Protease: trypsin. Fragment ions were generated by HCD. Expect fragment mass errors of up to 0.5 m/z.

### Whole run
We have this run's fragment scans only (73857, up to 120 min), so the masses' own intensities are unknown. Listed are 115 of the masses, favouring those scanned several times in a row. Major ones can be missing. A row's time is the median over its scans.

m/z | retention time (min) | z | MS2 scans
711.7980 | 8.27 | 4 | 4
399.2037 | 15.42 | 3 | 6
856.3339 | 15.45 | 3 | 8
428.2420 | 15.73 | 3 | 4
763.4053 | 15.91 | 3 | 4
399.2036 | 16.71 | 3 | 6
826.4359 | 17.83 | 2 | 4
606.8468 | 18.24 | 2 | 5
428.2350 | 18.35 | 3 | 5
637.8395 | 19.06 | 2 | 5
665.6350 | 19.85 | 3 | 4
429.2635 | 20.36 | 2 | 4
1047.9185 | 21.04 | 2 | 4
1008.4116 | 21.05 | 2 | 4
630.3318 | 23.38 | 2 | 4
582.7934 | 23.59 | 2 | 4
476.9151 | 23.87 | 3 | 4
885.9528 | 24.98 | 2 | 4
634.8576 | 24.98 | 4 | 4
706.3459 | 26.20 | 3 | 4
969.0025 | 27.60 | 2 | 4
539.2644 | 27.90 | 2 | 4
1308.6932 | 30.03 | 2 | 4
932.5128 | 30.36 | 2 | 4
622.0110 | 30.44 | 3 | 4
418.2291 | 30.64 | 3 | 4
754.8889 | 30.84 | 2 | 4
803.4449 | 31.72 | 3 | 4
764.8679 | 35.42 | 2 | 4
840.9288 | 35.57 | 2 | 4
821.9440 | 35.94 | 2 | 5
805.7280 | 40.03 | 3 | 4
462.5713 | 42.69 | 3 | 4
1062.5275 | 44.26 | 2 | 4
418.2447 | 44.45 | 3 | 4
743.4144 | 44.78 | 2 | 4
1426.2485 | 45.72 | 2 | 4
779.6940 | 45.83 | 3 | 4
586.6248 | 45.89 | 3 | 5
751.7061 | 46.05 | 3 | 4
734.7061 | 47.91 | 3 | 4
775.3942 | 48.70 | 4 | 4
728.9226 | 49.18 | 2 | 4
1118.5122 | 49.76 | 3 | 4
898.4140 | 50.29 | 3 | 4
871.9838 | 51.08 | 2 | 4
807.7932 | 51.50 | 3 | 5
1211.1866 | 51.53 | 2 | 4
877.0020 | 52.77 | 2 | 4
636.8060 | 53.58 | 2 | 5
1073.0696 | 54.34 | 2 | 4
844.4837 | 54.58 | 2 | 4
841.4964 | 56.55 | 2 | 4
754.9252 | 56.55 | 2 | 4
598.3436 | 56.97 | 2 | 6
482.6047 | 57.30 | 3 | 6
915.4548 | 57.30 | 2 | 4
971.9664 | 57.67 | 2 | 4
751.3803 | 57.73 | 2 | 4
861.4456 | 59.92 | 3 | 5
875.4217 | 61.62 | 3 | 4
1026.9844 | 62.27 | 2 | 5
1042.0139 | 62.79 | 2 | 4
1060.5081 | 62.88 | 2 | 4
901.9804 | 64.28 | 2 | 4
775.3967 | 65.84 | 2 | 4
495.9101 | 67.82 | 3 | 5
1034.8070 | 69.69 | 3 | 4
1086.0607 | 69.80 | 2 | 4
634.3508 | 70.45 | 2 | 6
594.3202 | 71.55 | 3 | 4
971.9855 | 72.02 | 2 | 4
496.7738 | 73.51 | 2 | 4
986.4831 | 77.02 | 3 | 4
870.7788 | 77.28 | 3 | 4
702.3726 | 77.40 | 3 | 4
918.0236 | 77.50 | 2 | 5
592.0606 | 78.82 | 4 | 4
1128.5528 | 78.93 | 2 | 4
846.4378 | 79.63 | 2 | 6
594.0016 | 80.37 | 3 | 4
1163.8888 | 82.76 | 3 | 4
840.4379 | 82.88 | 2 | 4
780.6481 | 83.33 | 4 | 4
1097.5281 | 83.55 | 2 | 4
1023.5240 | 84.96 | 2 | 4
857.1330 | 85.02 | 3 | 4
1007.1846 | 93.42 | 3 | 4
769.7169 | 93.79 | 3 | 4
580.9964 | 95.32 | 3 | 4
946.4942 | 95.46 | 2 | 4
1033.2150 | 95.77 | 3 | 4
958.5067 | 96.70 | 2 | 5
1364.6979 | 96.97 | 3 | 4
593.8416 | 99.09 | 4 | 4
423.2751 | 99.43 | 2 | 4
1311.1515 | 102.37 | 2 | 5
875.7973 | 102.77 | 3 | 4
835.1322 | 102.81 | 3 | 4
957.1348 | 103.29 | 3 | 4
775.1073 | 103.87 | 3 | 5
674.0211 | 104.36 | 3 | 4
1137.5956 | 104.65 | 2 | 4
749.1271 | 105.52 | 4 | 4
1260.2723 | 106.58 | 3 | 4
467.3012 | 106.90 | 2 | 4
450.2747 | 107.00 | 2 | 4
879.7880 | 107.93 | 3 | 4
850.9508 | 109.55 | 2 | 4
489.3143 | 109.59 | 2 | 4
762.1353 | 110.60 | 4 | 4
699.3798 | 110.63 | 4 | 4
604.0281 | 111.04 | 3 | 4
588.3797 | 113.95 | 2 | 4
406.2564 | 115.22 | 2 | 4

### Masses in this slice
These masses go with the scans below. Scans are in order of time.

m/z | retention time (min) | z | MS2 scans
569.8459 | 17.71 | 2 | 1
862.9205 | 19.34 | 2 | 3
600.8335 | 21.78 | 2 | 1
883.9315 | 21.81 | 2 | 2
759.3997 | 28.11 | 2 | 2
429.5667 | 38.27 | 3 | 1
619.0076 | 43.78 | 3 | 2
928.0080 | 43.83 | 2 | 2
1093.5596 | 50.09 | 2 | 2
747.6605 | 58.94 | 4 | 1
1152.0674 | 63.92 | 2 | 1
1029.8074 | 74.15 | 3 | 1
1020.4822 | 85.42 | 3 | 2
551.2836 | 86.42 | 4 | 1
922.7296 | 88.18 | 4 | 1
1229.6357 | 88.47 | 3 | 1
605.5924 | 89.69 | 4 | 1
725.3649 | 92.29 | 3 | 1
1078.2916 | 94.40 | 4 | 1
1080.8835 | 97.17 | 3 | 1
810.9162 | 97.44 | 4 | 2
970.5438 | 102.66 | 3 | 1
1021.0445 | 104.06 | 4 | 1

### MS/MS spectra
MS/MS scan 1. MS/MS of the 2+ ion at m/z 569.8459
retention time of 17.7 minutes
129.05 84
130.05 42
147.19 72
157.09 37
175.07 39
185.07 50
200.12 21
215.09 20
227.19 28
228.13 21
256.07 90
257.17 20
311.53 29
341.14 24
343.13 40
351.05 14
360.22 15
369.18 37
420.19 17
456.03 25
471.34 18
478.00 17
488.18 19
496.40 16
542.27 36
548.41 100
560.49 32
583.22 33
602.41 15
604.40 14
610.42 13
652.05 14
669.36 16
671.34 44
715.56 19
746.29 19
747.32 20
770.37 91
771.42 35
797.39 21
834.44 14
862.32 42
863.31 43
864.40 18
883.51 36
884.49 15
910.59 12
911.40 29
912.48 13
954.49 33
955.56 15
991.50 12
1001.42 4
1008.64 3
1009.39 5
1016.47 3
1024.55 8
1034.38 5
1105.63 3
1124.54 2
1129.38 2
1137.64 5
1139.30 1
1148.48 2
Matches: {"SPAIVEAKPVK": "99%"}
Interpreted peaks: y1-H2O (129.05); y1 (147.19); a2 (157.09); b2 (185.07); b3 (256.07); a4 (341.14); y3 (343.13); b4-H2O (351.05); b4 (369.18); y4 (471.34); y9++ (478.00); y5 (542.27); prec-H2O++ (560.49); y6 (671.34); y7 (770.37); y7 isotope (771.42); y8 (883.51); y8 isotope (884.49); y9 (954.49); y9 isotope (955.56)

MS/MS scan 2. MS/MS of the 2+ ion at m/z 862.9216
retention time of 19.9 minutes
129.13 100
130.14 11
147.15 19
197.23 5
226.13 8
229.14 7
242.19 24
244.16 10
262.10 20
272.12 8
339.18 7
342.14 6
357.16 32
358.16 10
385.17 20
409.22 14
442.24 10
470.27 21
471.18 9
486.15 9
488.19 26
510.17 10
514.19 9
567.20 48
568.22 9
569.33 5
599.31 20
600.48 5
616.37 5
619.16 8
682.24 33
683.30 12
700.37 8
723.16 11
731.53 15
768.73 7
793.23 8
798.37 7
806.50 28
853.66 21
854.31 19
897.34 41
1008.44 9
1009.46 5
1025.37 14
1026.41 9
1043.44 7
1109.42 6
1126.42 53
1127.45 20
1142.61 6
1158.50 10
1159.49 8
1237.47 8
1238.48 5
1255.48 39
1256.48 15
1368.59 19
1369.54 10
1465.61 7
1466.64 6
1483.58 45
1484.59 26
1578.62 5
Matches: {"LKDLETQSQDGTFDK": "99%"}
Interpreted peaks: y1-H2O (129.13); y1 (147.15); b2 (242.19); y2-H2O (244.16); y2 (262.10); b3-H2O (339.18); b3 (357.16); b3 isotope (358.16); y3 (409.22); a4 (442.24); b4 (470.27); b4 isotope (471.18); y4 (510.17); y5 (567.20); y5 isotope (568.22); b5 (599.31); b5 isotope (600.48); y6 (682.24); b6 (700.37); y7-NH3 (793.23); y14++ (806.50); y8 (897.34); y9-NH3 (1008.44); y9-NH3 isotope (1009.46); y9 (1025.37); b9 (1043.44); y10-NH3 (1109.42); y10 (1126.42); y10 isotope (1127.45); b10 (1158.50); b10 isotope (1159.49); y11-H2O (1237.47); y11 (1255.48); y11 isotope (1256.48); y12 (1368.59); y12 isotope (1369.54); y13-H2O (1465.61); y13 (1483.58); y13 isotope (1484.59); b14 (1578.62)

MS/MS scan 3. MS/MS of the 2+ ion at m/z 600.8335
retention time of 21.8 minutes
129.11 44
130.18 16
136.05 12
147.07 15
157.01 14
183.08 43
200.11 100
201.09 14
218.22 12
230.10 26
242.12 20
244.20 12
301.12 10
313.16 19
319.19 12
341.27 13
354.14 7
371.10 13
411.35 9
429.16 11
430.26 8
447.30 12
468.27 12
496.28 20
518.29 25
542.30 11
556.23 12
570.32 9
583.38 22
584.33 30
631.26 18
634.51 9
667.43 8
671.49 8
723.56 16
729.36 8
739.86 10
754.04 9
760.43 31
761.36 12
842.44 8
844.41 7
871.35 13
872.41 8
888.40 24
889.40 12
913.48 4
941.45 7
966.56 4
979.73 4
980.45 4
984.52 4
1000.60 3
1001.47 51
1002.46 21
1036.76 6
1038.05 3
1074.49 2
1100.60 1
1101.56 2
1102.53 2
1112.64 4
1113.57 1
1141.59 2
Matches: {"AQLQEIAQTKA": "99%"}
Interpreted peaks: b2-NH3 (183.08); b2 (200.11); y2 (218.22); y3-H2O (301.12); b3 (313.16); y3 (319.19); y4-H2O (429.16); y4 (447.30); y5 (518.29); a5 (542.30); b5 (570.32); y6 (631.26); y7 (760.43); y7 isotope (761.36); y8 (888.40); y8 isotope (889.40); b9-NH3 (966.56); y9-NH3 (984.52); y9 (1001.47); y9 isotope (1002.46); y10-NH3 (1112.64); y10-NH3 isotope (1113.57)

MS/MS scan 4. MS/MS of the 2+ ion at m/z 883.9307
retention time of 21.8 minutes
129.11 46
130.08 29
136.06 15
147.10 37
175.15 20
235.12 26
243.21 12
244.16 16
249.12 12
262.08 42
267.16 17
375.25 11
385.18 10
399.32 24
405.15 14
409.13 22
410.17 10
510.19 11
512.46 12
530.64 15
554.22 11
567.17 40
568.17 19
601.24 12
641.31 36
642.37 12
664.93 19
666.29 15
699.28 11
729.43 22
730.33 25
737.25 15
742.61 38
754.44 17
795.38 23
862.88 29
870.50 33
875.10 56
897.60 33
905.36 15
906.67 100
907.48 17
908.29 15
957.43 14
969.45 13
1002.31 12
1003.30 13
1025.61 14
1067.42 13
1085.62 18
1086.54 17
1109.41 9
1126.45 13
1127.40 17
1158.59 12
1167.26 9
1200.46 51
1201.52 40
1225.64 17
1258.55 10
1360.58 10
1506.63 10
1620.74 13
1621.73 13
Compared with scan 2, this peptide measures about 42.02 Da heavier. Recurring here: scan 2's y1, y2, y3, y4, y5, y8, y9 and y10. Shifted by that mass: that scan's b3 to 399.32, b4 to 512.46, b5 to 641.31, b9 to 1085.62, b10 to 1200.46.
Matches: {"[+42.0106]-LKDLETQSQDGTFDK": "90%"}
Interpreted peaks: y1-H2O (129.11); y1 (147.10); y2-H2O (244.16); y2 (262.08); b2-NH3 (267.16); b3 (399.32); y3 (409.13); y4 (510.19); b4 (512.46); y5 (567.17); y5 isotope (568.17); b5 (641.31); b5 isotope (642.37); y13++ or b6 (742.61); b7 (870.50); prec-H2O++ (875.10); y8 (897.60); b8 (957.43); y9 (1025.61); b9-H2O (1067.42); b9 (1085.62); y10-NH3 (1109.41); y10 (1126.45); b10 (1200.46); b10 isotope (1201.52); b14 (1620.74); b14 isotope (1621.73)

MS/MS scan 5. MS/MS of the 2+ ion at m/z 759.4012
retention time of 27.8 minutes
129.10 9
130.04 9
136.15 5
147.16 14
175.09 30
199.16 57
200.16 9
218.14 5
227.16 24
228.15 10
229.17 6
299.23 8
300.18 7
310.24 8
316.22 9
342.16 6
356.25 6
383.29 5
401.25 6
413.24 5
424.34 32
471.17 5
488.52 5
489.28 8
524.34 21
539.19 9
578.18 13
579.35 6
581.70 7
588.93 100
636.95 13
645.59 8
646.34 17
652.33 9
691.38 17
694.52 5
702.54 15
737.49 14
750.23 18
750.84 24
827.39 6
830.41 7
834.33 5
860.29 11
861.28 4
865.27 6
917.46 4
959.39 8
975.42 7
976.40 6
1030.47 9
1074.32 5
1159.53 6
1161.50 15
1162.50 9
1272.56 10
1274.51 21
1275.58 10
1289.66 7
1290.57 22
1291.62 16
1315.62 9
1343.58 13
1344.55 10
Matches: {"LLDEAERLGSTSAR": "99%"}
Interpreted peaks: y1 (175.09); a2 (199.16); b2 (227.16); y3-NH3 (316.22); b3 (342.16); y8++ (424.34); b4 (471.17); b5-H2O or y10++ (524.34); y6 (578.18); y6 isotope (579.35); y11++ (588.93); b12++ (636.95); y12++ (646.34); y7 (691.38); prec-H2O++ (750.23); b7 (827.39); y8-NH3 (830.41); y9-NH3 (959.39); y10-NH3 (1030.47); y11-NH3 (1159.53); b12 (1272.56); y12-NH3 (1274.51); y12-NH3 isotope (1275.58); y12 (1291.62); a13 (1315.62); b13 (1343.58); b13 isotope (1344.55)

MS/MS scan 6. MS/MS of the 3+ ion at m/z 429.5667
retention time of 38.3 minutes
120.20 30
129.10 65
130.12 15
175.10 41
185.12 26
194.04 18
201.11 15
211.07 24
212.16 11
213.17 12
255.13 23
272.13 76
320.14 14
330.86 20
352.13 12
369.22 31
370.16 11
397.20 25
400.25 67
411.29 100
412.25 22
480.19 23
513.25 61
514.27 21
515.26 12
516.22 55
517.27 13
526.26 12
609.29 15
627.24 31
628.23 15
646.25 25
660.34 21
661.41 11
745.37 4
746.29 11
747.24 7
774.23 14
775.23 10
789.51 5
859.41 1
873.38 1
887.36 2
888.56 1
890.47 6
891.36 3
Matches: {"KAGQLESGFPRP": "98%"}
Interpreted peaks: b3++ (129.10); y3++ (185.12); y2-NH3 (255.13); y2 (272.13); y6++ (330.86); y3-NH3 (352.13); y3 (369.22); y3 isotope (370.16); b5-H2O (480.19); y4 (516.22); y4 isotope (517.27); b6-H2O (609.29); b6 (627.24); b6 isotope (628.23); y6 (660.34); y6 isotope (661.41); y7 (789.51); a9 (890.47)

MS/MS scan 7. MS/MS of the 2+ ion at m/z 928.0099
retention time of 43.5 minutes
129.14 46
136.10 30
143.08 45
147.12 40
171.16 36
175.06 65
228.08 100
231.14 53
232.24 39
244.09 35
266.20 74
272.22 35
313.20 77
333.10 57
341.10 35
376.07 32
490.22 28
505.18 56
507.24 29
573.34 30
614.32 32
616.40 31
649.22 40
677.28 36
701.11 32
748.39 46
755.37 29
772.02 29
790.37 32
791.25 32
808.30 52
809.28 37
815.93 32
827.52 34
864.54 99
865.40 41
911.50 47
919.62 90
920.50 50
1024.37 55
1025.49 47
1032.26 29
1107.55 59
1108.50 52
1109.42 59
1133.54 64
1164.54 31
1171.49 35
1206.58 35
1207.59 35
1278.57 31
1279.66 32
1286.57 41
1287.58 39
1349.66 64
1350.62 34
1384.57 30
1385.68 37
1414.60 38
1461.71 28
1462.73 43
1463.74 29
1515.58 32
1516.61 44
Matches: {"KHQIAAVGLFLGDGDSVK": "99%"}
Interpreted peaks: y1 (147.12); y2-H2O (228.08); b2 (266.20); y3 (333.10); b4-NH3 (490.22); y5 (505.18); b4 (507.24); b6 (649.22); y7 (677.28); b7 (748.39); y8 (790.37); y11 (1107.55); y11 isotope (1108.50); y12 (1206.58); y15 (1461.71)

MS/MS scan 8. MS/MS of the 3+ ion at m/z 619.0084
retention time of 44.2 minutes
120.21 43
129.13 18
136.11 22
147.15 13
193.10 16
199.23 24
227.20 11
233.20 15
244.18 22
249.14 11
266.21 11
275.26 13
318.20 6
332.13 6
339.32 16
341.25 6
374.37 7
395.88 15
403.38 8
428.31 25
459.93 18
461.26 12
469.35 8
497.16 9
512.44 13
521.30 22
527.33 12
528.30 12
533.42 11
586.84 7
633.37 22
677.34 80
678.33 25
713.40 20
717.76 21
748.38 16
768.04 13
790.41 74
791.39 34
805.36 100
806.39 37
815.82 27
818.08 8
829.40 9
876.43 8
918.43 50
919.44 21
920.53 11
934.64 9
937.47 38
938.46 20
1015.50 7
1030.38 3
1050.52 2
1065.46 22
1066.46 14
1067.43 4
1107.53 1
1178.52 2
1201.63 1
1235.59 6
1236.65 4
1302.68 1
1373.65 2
Same neutral mass as scan 7, at another charge. Shared peaks include scan 7's b2, b7, y1, y7, y8 and y11.
Matches: {"KHQIAAVGLFLGDGDSVK": "90%"}
Interpreted peaks: imm. F (120.21); y1-H2O (129.13); y1 (147.15); b2-NH3 (249.14); b2 (266.21); y7++ (339.32); y8++ (395.88); b8++ (403.38); b9++ (459.93); y9++ (469.35); b10++ (533.42); y7 (677.34); y7 isotope (678.33); b7 (748.38); y8 (790.41); y8 isotope (791.39); b8 or b16++ (805.36); b9 (918.43); b9 isotope (919.44); y9 (937.47); y9 isotope (938.46); y10 (1050.52); b10 (1065.46); b10 isotope (1066.46); y11 (1107.53); b11 (1178.52); b12 (1235.59); b12 isotope (1236.65)

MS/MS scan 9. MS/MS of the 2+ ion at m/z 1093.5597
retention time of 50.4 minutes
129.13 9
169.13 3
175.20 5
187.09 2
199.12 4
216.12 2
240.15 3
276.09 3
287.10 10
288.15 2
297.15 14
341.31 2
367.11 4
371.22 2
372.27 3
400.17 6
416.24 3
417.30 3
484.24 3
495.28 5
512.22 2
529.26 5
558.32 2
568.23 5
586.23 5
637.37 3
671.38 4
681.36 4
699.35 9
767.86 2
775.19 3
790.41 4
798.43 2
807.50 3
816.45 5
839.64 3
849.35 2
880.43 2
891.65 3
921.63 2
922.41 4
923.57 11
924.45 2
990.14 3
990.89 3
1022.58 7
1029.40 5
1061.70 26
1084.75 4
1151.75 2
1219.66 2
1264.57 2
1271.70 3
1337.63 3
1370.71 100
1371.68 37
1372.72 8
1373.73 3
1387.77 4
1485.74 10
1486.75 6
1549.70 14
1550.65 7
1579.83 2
Matches: {"AAPTPAKPM[+15.9949]GPNDYMVIGLAR": "85%", "AAPTPAKPMGPNDYM[+15.9949]VIGLAR": "5%"}
Positional isomers that this scan does not fully resolve.
Interpreted peaks, assuming the first: y1 (175.20); b3 (240.15); y4 (416.24); y5-NH3 (512.22); y5 (529.26); b7 (637.37); y8 (922.41); y17++ (923.57); y19++ (1022.58); b13 (1264.57); y14 (1549.70); y14 isotope (1550.65)

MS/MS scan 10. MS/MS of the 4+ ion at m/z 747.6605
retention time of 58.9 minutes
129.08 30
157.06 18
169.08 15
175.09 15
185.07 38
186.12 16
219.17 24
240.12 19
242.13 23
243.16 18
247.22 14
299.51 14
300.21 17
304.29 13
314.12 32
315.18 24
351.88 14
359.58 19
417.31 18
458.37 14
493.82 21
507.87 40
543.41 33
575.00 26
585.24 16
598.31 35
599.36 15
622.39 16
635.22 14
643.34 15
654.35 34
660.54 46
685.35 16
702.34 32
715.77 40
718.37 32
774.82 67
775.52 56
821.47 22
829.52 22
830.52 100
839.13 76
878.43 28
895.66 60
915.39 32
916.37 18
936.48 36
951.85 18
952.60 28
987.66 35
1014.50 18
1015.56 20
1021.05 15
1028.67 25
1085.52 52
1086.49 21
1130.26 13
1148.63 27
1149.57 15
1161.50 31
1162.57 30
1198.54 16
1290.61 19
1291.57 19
Matches: {"FVGINQAGQVALLQTQGNPDGHVILRGGK": "90%"}
Interpreted peaks: y1-H2O (129.08); a2 (219.17); b2 (247.22); b3 (304.29); y4 or b4 (417.31); b9++ (458.37); y11++ (575.00); y18+++ (635.22); y6 (643.34); y13++ (660.54); y15++ (774.82); y16++ (839.13); y17++ or y26+++ (895.66); b9 (915.39); b9 isotope (916.37); y9 (936.48); y18++ (951.85); y19++ (987.66); b10 (1014.50); b11 (1085.52); b11 isotope (1086.49); y11 (1148.63); y11 isotope (1149.57); b12 (1198.54)

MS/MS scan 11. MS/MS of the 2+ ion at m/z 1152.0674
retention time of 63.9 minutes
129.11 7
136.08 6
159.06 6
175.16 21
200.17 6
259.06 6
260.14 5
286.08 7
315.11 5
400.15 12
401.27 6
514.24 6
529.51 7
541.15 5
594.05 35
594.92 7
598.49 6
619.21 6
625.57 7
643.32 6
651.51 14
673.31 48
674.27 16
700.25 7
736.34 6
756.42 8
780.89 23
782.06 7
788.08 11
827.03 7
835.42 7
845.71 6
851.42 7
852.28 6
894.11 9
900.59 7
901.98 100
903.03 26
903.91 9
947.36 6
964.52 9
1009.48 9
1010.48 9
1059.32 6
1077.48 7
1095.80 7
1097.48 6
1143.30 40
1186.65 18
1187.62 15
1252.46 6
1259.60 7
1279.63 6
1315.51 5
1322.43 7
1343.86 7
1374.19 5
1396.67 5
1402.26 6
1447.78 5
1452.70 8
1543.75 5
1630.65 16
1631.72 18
Matches: {"VWNITEGSDDERIDAAIAATR": "99%"}
Interpreted peaks: imm. W (159.06); y1 (175.16); y2-NH3 (259.06); b2 (286.08); b3 (400.15); y5-NH3 (514.24); y10++ (529.51); y11++ (594.05); y12++ (651.51); y7 (673.31); y7 isotope (674.27); y15++ (780.89); y19++ (1009.48); prec-H2O++ (1143.30); y11 (1186.65); y11 isotope (1187.62); y15-NH3 (1543.75); b14 (1630.65); b14 isotope (1631.72)

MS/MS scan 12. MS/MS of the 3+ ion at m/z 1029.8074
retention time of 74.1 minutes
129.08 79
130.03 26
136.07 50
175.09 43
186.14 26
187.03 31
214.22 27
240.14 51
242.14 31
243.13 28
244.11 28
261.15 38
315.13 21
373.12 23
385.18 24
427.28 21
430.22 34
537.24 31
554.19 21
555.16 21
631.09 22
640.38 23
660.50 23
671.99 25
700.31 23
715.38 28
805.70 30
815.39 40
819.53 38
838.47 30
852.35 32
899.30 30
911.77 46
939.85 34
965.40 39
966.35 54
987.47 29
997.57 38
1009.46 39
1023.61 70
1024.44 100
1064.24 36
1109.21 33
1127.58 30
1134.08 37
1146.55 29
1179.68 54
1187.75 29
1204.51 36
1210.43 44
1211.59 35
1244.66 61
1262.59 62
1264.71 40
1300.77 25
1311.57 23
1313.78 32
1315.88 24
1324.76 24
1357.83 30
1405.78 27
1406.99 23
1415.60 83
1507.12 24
Matches: {"EKDGAVEAEDRVTIDFTGSVDGEEFEGGK as its M+1 isotope": "80%"}
Interpreted peaks: y1-H2O (129.08); y2-H2O (186.14); b3++ or y2-NH3 (187.03); b2-H2O (240.14); y3-NH3 (244.11); y3 (261.15); b3 (373.12); b4 (430.22); y5 (537.24); b15++ (815.39); y8 (852.35); prec-H2O+++ (1023.61); b21-H2O++ (1109.21); b22++ (1146.55); y22++ (1179.68); y12 (1210.43); y12 isotope (1211.59); y13 (1311.57); y26++ (1357.83); y27++ (1415.60)

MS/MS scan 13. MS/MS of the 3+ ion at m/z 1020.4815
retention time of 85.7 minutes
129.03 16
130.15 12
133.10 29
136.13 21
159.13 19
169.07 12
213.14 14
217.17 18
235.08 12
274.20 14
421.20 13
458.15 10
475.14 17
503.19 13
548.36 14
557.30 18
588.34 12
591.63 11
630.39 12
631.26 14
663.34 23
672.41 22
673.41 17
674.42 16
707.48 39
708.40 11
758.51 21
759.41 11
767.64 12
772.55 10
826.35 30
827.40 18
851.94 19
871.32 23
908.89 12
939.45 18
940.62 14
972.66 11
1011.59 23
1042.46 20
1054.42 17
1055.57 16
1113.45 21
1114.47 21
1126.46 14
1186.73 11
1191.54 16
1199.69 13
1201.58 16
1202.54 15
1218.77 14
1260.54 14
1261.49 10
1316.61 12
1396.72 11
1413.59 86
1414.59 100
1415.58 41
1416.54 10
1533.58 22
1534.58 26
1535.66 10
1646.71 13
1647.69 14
Matches: {"GTQDARELGNAFSADIPDFDLYSSNTVR": "99%"}
Interpreted peaks: imm. Y (136.13); b2 (159.13); y2 (274.20); b11++ (557.30); b12++ (631.26); y6 (663.34); y12++ (707.48); b15++ (767.64); y7 (826.35); y7 isotope (827.40); b8 (871.32); y8 (939.45); b10 (1042.46); y9 (1054.42); b11 (1113.45); y10 (1201.58); y10 isotope (1202.54); b12 (1260.54); b12 isotope (1261.49); y11 (1316.61); y12 (1413.59); b15 (1533.58); b15 isotope (1534.58); b16 (1646.71); b16 isotope (1647.69)

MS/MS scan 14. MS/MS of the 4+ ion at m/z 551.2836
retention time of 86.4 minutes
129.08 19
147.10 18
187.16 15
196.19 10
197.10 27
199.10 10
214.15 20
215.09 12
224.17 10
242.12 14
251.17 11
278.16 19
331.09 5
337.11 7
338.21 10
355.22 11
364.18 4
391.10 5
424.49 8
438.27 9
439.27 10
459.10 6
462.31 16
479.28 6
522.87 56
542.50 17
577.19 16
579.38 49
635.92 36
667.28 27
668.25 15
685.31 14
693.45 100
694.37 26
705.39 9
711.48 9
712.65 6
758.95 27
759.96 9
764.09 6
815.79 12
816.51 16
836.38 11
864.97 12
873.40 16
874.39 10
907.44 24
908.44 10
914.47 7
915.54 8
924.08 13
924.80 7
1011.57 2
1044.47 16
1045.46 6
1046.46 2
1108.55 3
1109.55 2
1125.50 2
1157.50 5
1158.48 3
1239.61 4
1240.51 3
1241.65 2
Matches: no peptide assigned

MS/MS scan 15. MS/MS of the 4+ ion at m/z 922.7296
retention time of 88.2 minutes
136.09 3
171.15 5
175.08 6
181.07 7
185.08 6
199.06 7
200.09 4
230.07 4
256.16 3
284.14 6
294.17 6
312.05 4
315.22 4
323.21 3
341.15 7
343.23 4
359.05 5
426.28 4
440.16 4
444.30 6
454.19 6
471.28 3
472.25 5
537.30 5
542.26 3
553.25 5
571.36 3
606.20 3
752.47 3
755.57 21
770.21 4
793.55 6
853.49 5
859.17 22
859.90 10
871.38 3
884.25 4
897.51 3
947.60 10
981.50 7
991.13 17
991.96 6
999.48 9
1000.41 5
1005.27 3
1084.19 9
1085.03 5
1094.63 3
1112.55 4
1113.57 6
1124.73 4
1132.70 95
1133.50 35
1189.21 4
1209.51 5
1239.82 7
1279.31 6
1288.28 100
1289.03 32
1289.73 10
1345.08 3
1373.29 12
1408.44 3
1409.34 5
Matches: {"IASSIVAQTAGIPTLPWSGSGLRVDWQENDFSKR as its M+1 isotope": "90%"}
Interpreted peaks: y1 (175.08); b2 (185.08); b4-H2O (341.15); b4 (359.05); b5-H2O (454.19); b5 (472.25); y4 (537.30); b6-H2O (553.25); b6 (571.36); b8-H2O (752.47); y19+++ (755.57); y22+++ (859.17); b9 (871.38); b18++ (897.51); y16++ (947.60); b11-H2O (981.50); y17++ (991.13); b11 (999.48); b11 isotope (1000.41); y18++ (1084.19); b12-H2O (1094.63); b12 (1112.55); y19++ or b23++ (1132.70); y20++ (1189.21); y22++ (1288.28); y24++ (1373.29)

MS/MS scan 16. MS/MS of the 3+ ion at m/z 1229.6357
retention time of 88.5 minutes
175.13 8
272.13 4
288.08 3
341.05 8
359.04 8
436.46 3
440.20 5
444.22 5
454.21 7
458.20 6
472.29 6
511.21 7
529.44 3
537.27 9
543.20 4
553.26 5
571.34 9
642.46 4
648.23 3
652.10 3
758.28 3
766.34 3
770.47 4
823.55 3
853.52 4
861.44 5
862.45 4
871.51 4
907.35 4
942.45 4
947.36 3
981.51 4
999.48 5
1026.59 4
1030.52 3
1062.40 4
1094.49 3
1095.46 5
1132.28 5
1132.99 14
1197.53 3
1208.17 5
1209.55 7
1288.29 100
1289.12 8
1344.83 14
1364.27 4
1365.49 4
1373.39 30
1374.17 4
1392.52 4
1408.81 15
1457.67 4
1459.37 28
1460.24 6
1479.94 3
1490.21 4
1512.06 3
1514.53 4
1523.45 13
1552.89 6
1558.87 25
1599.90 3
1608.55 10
Matches: {"IASSIVAQTAGIPTLPWSGSGLRVDWQENDFSKR": "99%"}
Interpreted peaks: y1 (175.13); b3 (272.13); b4-H2O (341.05); b4 (359.04); b5-H2O (454.21); b5 (472.29); y4 (537.27); b6-H2O (553.26); b6 (571.34); b7 (642.46); y6 (766.34); b8 (770.47); b9 (871.51); b10 (942.45); b11-H2O (981.51); b11 (999.48); y19++ or b23++ (1132.99); y9 (1209.55); y22++ (1288.29); y23++ (1344.83); y24-H2O++ (1364.27); y24++ (1373.39); y25++ (1408.81); y26++ (1459.37); y27++ (1523.45); y28++ (1558.87); y29++ (1608.55)

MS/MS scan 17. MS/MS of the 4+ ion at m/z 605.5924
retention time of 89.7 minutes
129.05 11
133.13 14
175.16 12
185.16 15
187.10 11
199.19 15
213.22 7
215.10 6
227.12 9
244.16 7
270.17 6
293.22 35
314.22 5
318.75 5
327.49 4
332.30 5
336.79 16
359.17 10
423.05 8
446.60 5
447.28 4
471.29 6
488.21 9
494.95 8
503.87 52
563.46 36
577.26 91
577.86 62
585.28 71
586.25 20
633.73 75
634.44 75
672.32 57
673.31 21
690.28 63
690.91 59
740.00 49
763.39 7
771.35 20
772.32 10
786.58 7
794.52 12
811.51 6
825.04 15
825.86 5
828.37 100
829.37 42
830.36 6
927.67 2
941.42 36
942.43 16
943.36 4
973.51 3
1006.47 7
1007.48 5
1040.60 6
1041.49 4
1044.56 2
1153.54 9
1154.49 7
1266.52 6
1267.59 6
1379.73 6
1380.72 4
Matches: {"ERHQIVENFLLVLGVSPEIAR": "99%"}
Interpreted peaks: y1 (175.16); y5++ (293.22); y6++ (336.79); y3 (359.17); b3 (423.05); b7++ (446.60); y4 (488.21); b8++ (503.87); y11++ or b9++ (577.26); y5 (585.28); y5 isotope (586.25); b10++ or y12++ (633.73); y6 (672.32); y6 isotope (673.31); b11++ (690.28); b12++ (740.00); b6 (763.39); y7 (771.35); y7 isotope (772.32); b14++ (825.04); y8 (828.37); y8 isotope (829.37); y9 (941.42); y9 isotope (942.43); b8 (1006.47); b8 isotope (1007.48); y10 (1040.60); y10 isotope (1041.49); b9 or y11 (1153.54); b10 (1266.52); b10 isotope (1267.59); b11 (1379.73); b11 isotope (1380.72)

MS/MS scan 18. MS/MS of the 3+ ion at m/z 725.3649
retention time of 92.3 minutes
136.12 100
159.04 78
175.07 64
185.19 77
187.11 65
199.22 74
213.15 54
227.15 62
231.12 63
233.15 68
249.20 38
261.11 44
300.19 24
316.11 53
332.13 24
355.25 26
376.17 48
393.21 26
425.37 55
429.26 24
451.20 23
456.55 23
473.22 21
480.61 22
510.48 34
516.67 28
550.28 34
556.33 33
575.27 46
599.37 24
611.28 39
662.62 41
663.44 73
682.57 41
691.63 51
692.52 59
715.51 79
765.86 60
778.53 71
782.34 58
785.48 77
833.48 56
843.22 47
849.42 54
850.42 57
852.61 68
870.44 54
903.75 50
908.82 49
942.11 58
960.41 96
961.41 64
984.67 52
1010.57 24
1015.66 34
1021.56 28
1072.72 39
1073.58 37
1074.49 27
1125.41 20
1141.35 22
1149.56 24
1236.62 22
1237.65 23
Matches: {"ETWDLFGITFDGHPNLRR": "90%"}
Interpreted peaks: imm. W (159.04); y1 (175.07); b2 (231.12); y9++ (556.33); y11++ or b11++ (663.44); b12++ or y12++ (691.63); y13++ (765.86); y7 or b7 (849.42)

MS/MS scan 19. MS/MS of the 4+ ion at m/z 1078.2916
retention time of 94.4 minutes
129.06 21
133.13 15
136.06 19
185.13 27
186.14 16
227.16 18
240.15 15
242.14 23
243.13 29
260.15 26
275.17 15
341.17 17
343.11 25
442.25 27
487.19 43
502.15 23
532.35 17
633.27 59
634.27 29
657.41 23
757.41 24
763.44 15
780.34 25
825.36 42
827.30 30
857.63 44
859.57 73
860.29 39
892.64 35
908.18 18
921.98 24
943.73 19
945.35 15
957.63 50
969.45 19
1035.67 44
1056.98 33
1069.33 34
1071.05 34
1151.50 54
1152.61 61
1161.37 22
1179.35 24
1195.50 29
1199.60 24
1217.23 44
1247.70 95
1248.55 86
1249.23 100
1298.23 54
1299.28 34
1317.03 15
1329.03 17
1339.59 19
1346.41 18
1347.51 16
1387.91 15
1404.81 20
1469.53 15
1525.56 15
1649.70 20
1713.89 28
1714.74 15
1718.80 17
Matches: {"VLSDNEKLMDDLGANVTPAIYYMSKENTLQQAVGLPDQK as its M+1 isotope": "90%"}
Interpreted peaks: y1-H2O (129.06); imm. Y (136.06); a2 (185.13); y2 (275.17); y4 (487.19); y6 (657.41); y8 (827.30); y21++ (1199.60); y22++ (1247.70); y23++ (1298.23); y25++ (1404.81); y28++ (1525.56)

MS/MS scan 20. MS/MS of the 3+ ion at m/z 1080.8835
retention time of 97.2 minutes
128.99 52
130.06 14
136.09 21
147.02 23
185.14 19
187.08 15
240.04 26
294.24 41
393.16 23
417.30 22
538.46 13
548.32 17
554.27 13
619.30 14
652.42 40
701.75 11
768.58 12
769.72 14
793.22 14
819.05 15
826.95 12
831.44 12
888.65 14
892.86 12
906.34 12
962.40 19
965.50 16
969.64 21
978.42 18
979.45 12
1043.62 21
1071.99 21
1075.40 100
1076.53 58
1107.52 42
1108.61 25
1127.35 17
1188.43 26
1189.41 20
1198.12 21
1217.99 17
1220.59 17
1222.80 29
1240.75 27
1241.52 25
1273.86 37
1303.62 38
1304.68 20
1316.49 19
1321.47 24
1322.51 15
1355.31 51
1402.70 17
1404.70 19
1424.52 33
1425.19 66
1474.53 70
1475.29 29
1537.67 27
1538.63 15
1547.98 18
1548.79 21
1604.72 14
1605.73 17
Matches: {"AIYSQRNELLDVSDVSETINSIREDVFK": "99%"}
Interpreted peaks: y1-H2O (128.99); imm. Y (136.09); y1 (147.02); b2 (185.14); y2 (294.24); y3 (393.16); b7++ (417.30); b9++ (538.46); y9++ (554.27); y5-H2O (619.30); b11++ (652.42); b12++ (701.75); y6 (793.22); y14++ (819.05); y7 (906.34); b8 (962.40); y17++ (969.64); y9 (1107.52); y9 isotope (1108.61); b10 (1188.43); b10 isotope (1189.41); y10 (1220.59); b11 (1303.62); b11 isotope (1304.68); b12 (1402.70); b25++ (1425.19); b26++ (1474.53); y13 (1537.67); y13 isotope (1538.63); b27++ (1547.98); b14 (1604.72); b14 isotope (1605.73)

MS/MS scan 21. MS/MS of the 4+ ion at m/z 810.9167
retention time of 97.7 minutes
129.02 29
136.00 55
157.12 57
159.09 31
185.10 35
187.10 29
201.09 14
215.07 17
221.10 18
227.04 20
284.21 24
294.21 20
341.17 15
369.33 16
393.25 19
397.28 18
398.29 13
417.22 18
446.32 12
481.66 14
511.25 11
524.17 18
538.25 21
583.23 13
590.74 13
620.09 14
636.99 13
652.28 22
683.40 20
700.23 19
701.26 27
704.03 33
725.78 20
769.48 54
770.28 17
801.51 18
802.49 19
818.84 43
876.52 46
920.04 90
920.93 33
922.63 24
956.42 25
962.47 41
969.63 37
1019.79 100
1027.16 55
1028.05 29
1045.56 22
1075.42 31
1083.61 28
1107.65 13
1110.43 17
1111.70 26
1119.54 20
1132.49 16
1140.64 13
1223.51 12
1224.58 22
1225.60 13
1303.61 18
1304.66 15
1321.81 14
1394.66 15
The same neutral mass as scan 20, at another charge. Shared peaks include scan 20's b9++, b11, b11++, y2, y3, y9, y14++ and y17++.
Matches: {"AIYSQRNELLDVSDVSETINSIREDVFK": "99%"}
Interpreted peaks: y1-H2O (129.02); imm. Y (136.00); a2 (157.12); b2 (185.10); y2 (294.21); y3 (393.25); y6++ (397.28); b4-H2O or b7++ (417.22); b8++ (481.66); b9++ (538.25); b11++ (652.28); b6-H2O (701.26); y13++ (769.48); y14++ (818.84); y15++ (876.52); y16++ (920.04); b8 (962.47); y17++ (969.63); y26+++ (1019.79); y18++ (1027.16); b9 (1075.42); y19++ (1083.61); y9 (1107.65); b22++ (1224.58); b11 (1303.61); b11 isotope (1304.66); y11 (1321.81)

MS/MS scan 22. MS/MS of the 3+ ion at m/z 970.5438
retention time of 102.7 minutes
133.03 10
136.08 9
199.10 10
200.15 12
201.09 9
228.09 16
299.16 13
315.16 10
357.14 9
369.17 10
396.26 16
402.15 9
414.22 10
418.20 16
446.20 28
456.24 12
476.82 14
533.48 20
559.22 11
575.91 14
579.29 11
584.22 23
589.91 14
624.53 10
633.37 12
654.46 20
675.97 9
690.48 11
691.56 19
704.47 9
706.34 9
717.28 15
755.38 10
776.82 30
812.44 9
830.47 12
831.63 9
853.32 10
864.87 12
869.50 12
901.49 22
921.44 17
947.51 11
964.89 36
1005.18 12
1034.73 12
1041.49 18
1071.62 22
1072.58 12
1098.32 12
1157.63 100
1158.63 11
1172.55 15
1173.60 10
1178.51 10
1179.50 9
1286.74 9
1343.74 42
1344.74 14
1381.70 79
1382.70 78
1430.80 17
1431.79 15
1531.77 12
Matches: {"RGEIKPGDVLIEATSGNTGIALAMIAALK": "99%"}
Interpreted peaks: a3 (315.16); y4 (402.15); b4 (456.24); b9++ (476.82); b10++ (533.48); b5 (584.22); b11++ (589.91); b12++ (654.46); y7 (717.28); b16++ or y8-H2O (812.44); y8 (830.47); b8 (853.32); b17++ (869.50); y9 (901.49); prec-H2O+++ (964.89); b20++ (1005.18); y11 (1071.62); y11 isotope (1072.58); y12 (1172.55); y12 isotope (1173.60); b11 (1178.51); b11 isotope (1179.50); y13 (1286.74); y14 (1343.74); y14 isotope (1344.74); y15 (1430.80); y15 isotope (1431.79); y16 (1531.77)

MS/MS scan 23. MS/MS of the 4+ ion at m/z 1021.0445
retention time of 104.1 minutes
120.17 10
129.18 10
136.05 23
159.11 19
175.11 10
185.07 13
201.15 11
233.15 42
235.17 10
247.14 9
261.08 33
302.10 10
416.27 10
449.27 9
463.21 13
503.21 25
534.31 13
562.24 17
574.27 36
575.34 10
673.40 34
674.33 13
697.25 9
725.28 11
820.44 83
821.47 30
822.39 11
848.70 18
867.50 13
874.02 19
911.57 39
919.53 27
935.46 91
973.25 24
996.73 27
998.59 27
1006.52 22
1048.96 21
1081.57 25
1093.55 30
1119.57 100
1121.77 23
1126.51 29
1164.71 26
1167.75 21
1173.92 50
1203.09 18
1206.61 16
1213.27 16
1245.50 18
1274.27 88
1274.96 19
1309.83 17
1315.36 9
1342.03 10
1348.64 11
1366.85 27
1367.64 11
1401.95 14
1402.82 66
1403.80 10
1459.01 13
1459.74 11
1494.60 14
Matches: {"FLSDVYPDGFKGHTLTLSERNQLLAIASSVFVASQLR as its M+1 isotope": "60%", "FLSDVYPDGFKGHTLTLSERN[+0.9840]QLLAIASSVFVASQLR": "15%", "FLSDVYPDGFKGHTLTLSERNQ[+0.9840]LLAIASSVFVASQLR": "10%"}
Interpreted peaks, assuming the first: imm. Y (136.05); y1 (175.11); a2 (233.15); b2 (261.08); y3 (416.27); b4 (463.21); y4 (503.21); b5 (562.24); y5 (574.27); y5 isotope (575.34); y6 (673.40); y6 isotope (674.33); b6 (725.28); y7 (820.44); y7 isotope (821.47); b23+++ (874.02); b24+++ (911.57); y8 (919.53); b25+++ (935.46); b27+++ (996.73); y9 (1006.52); y10 (1093.55); y31+++ (1119.57); y11 (1164.71); y32+++ (1173.92); y33+++ (1206.61); y35+++ (1274.27); y13 (1348.64); b24++ (1366.85); b26++ (1459.01); b27++ (1494.60)

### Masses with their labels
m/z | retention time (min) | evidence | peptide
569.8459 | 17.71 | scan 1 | SPAIVEAKPVK
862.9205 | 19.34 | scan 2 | LKDLETQSQDGTFDK
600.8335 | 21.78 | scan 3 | AQLQEIAQTKA
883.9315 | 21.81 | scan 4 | [+42.0106]-LKDLETQSQDGTFDK
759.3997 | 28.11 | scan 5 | LLDEAERLGSTSAR
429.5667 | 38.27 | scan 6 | KAGQLESGFPRP
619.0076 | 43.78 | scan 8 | KHQIAAVGLFLGDGDSVK
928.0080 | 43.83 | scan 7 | KHQIAAVGLFLGDGDSVK
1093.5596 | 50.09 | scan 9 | AAPTPAKPM[+15.9949]GPNDYMVIGLAR (site uncertain)
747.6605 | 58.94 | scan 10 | FVGINQAGQVALLQTQGNPDGHVILRGGK
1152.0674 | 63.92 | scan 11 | VWNITEGSDDERIDAAIAATR
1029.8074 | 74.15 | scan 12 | EKDGAVEAEDRVTIDFTGSVDGEEFEGGK as its M+1 isotope (uncertain)
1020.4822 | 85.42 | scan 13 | GTQDARELGNAFSADIPDFDLYSSNTVR
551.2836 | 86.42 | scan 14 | unknown
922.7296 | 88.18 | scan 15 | IASSIVAQTAGIPTLPWSGSGLRVDWQENDFSKR as its M+1 isotope
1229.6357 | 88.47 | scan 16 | IASSIVAQTAGIPTLPWSGSGLRVDWQENDFSKR
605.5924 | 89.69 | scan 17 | ERHQIVENFLLVLGVSPEIAR
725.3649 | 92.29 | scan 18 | ETWDLFGITFDGHPNLRR
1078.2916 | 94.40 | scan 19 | VLSDNEKLMDDLGANVTPAIYYMSKENTLQQAVGLPDQK as its M+1 isotope
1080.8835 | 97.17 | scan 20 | AIYSQRNELLDVSDVSETINSIREDVFK
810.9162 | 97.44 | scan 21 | AIYSQRNELLDVSDVSETINSIREDVFK
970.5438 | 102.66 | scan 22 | RGEIKPGDVLIEATSGNTGIALAMIAALK
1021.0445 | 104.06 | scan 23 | FLSDVYPDGFKGHTLTLSERNQLLAIASSVFVASQLR as its M+1 isotope (modification uncertain)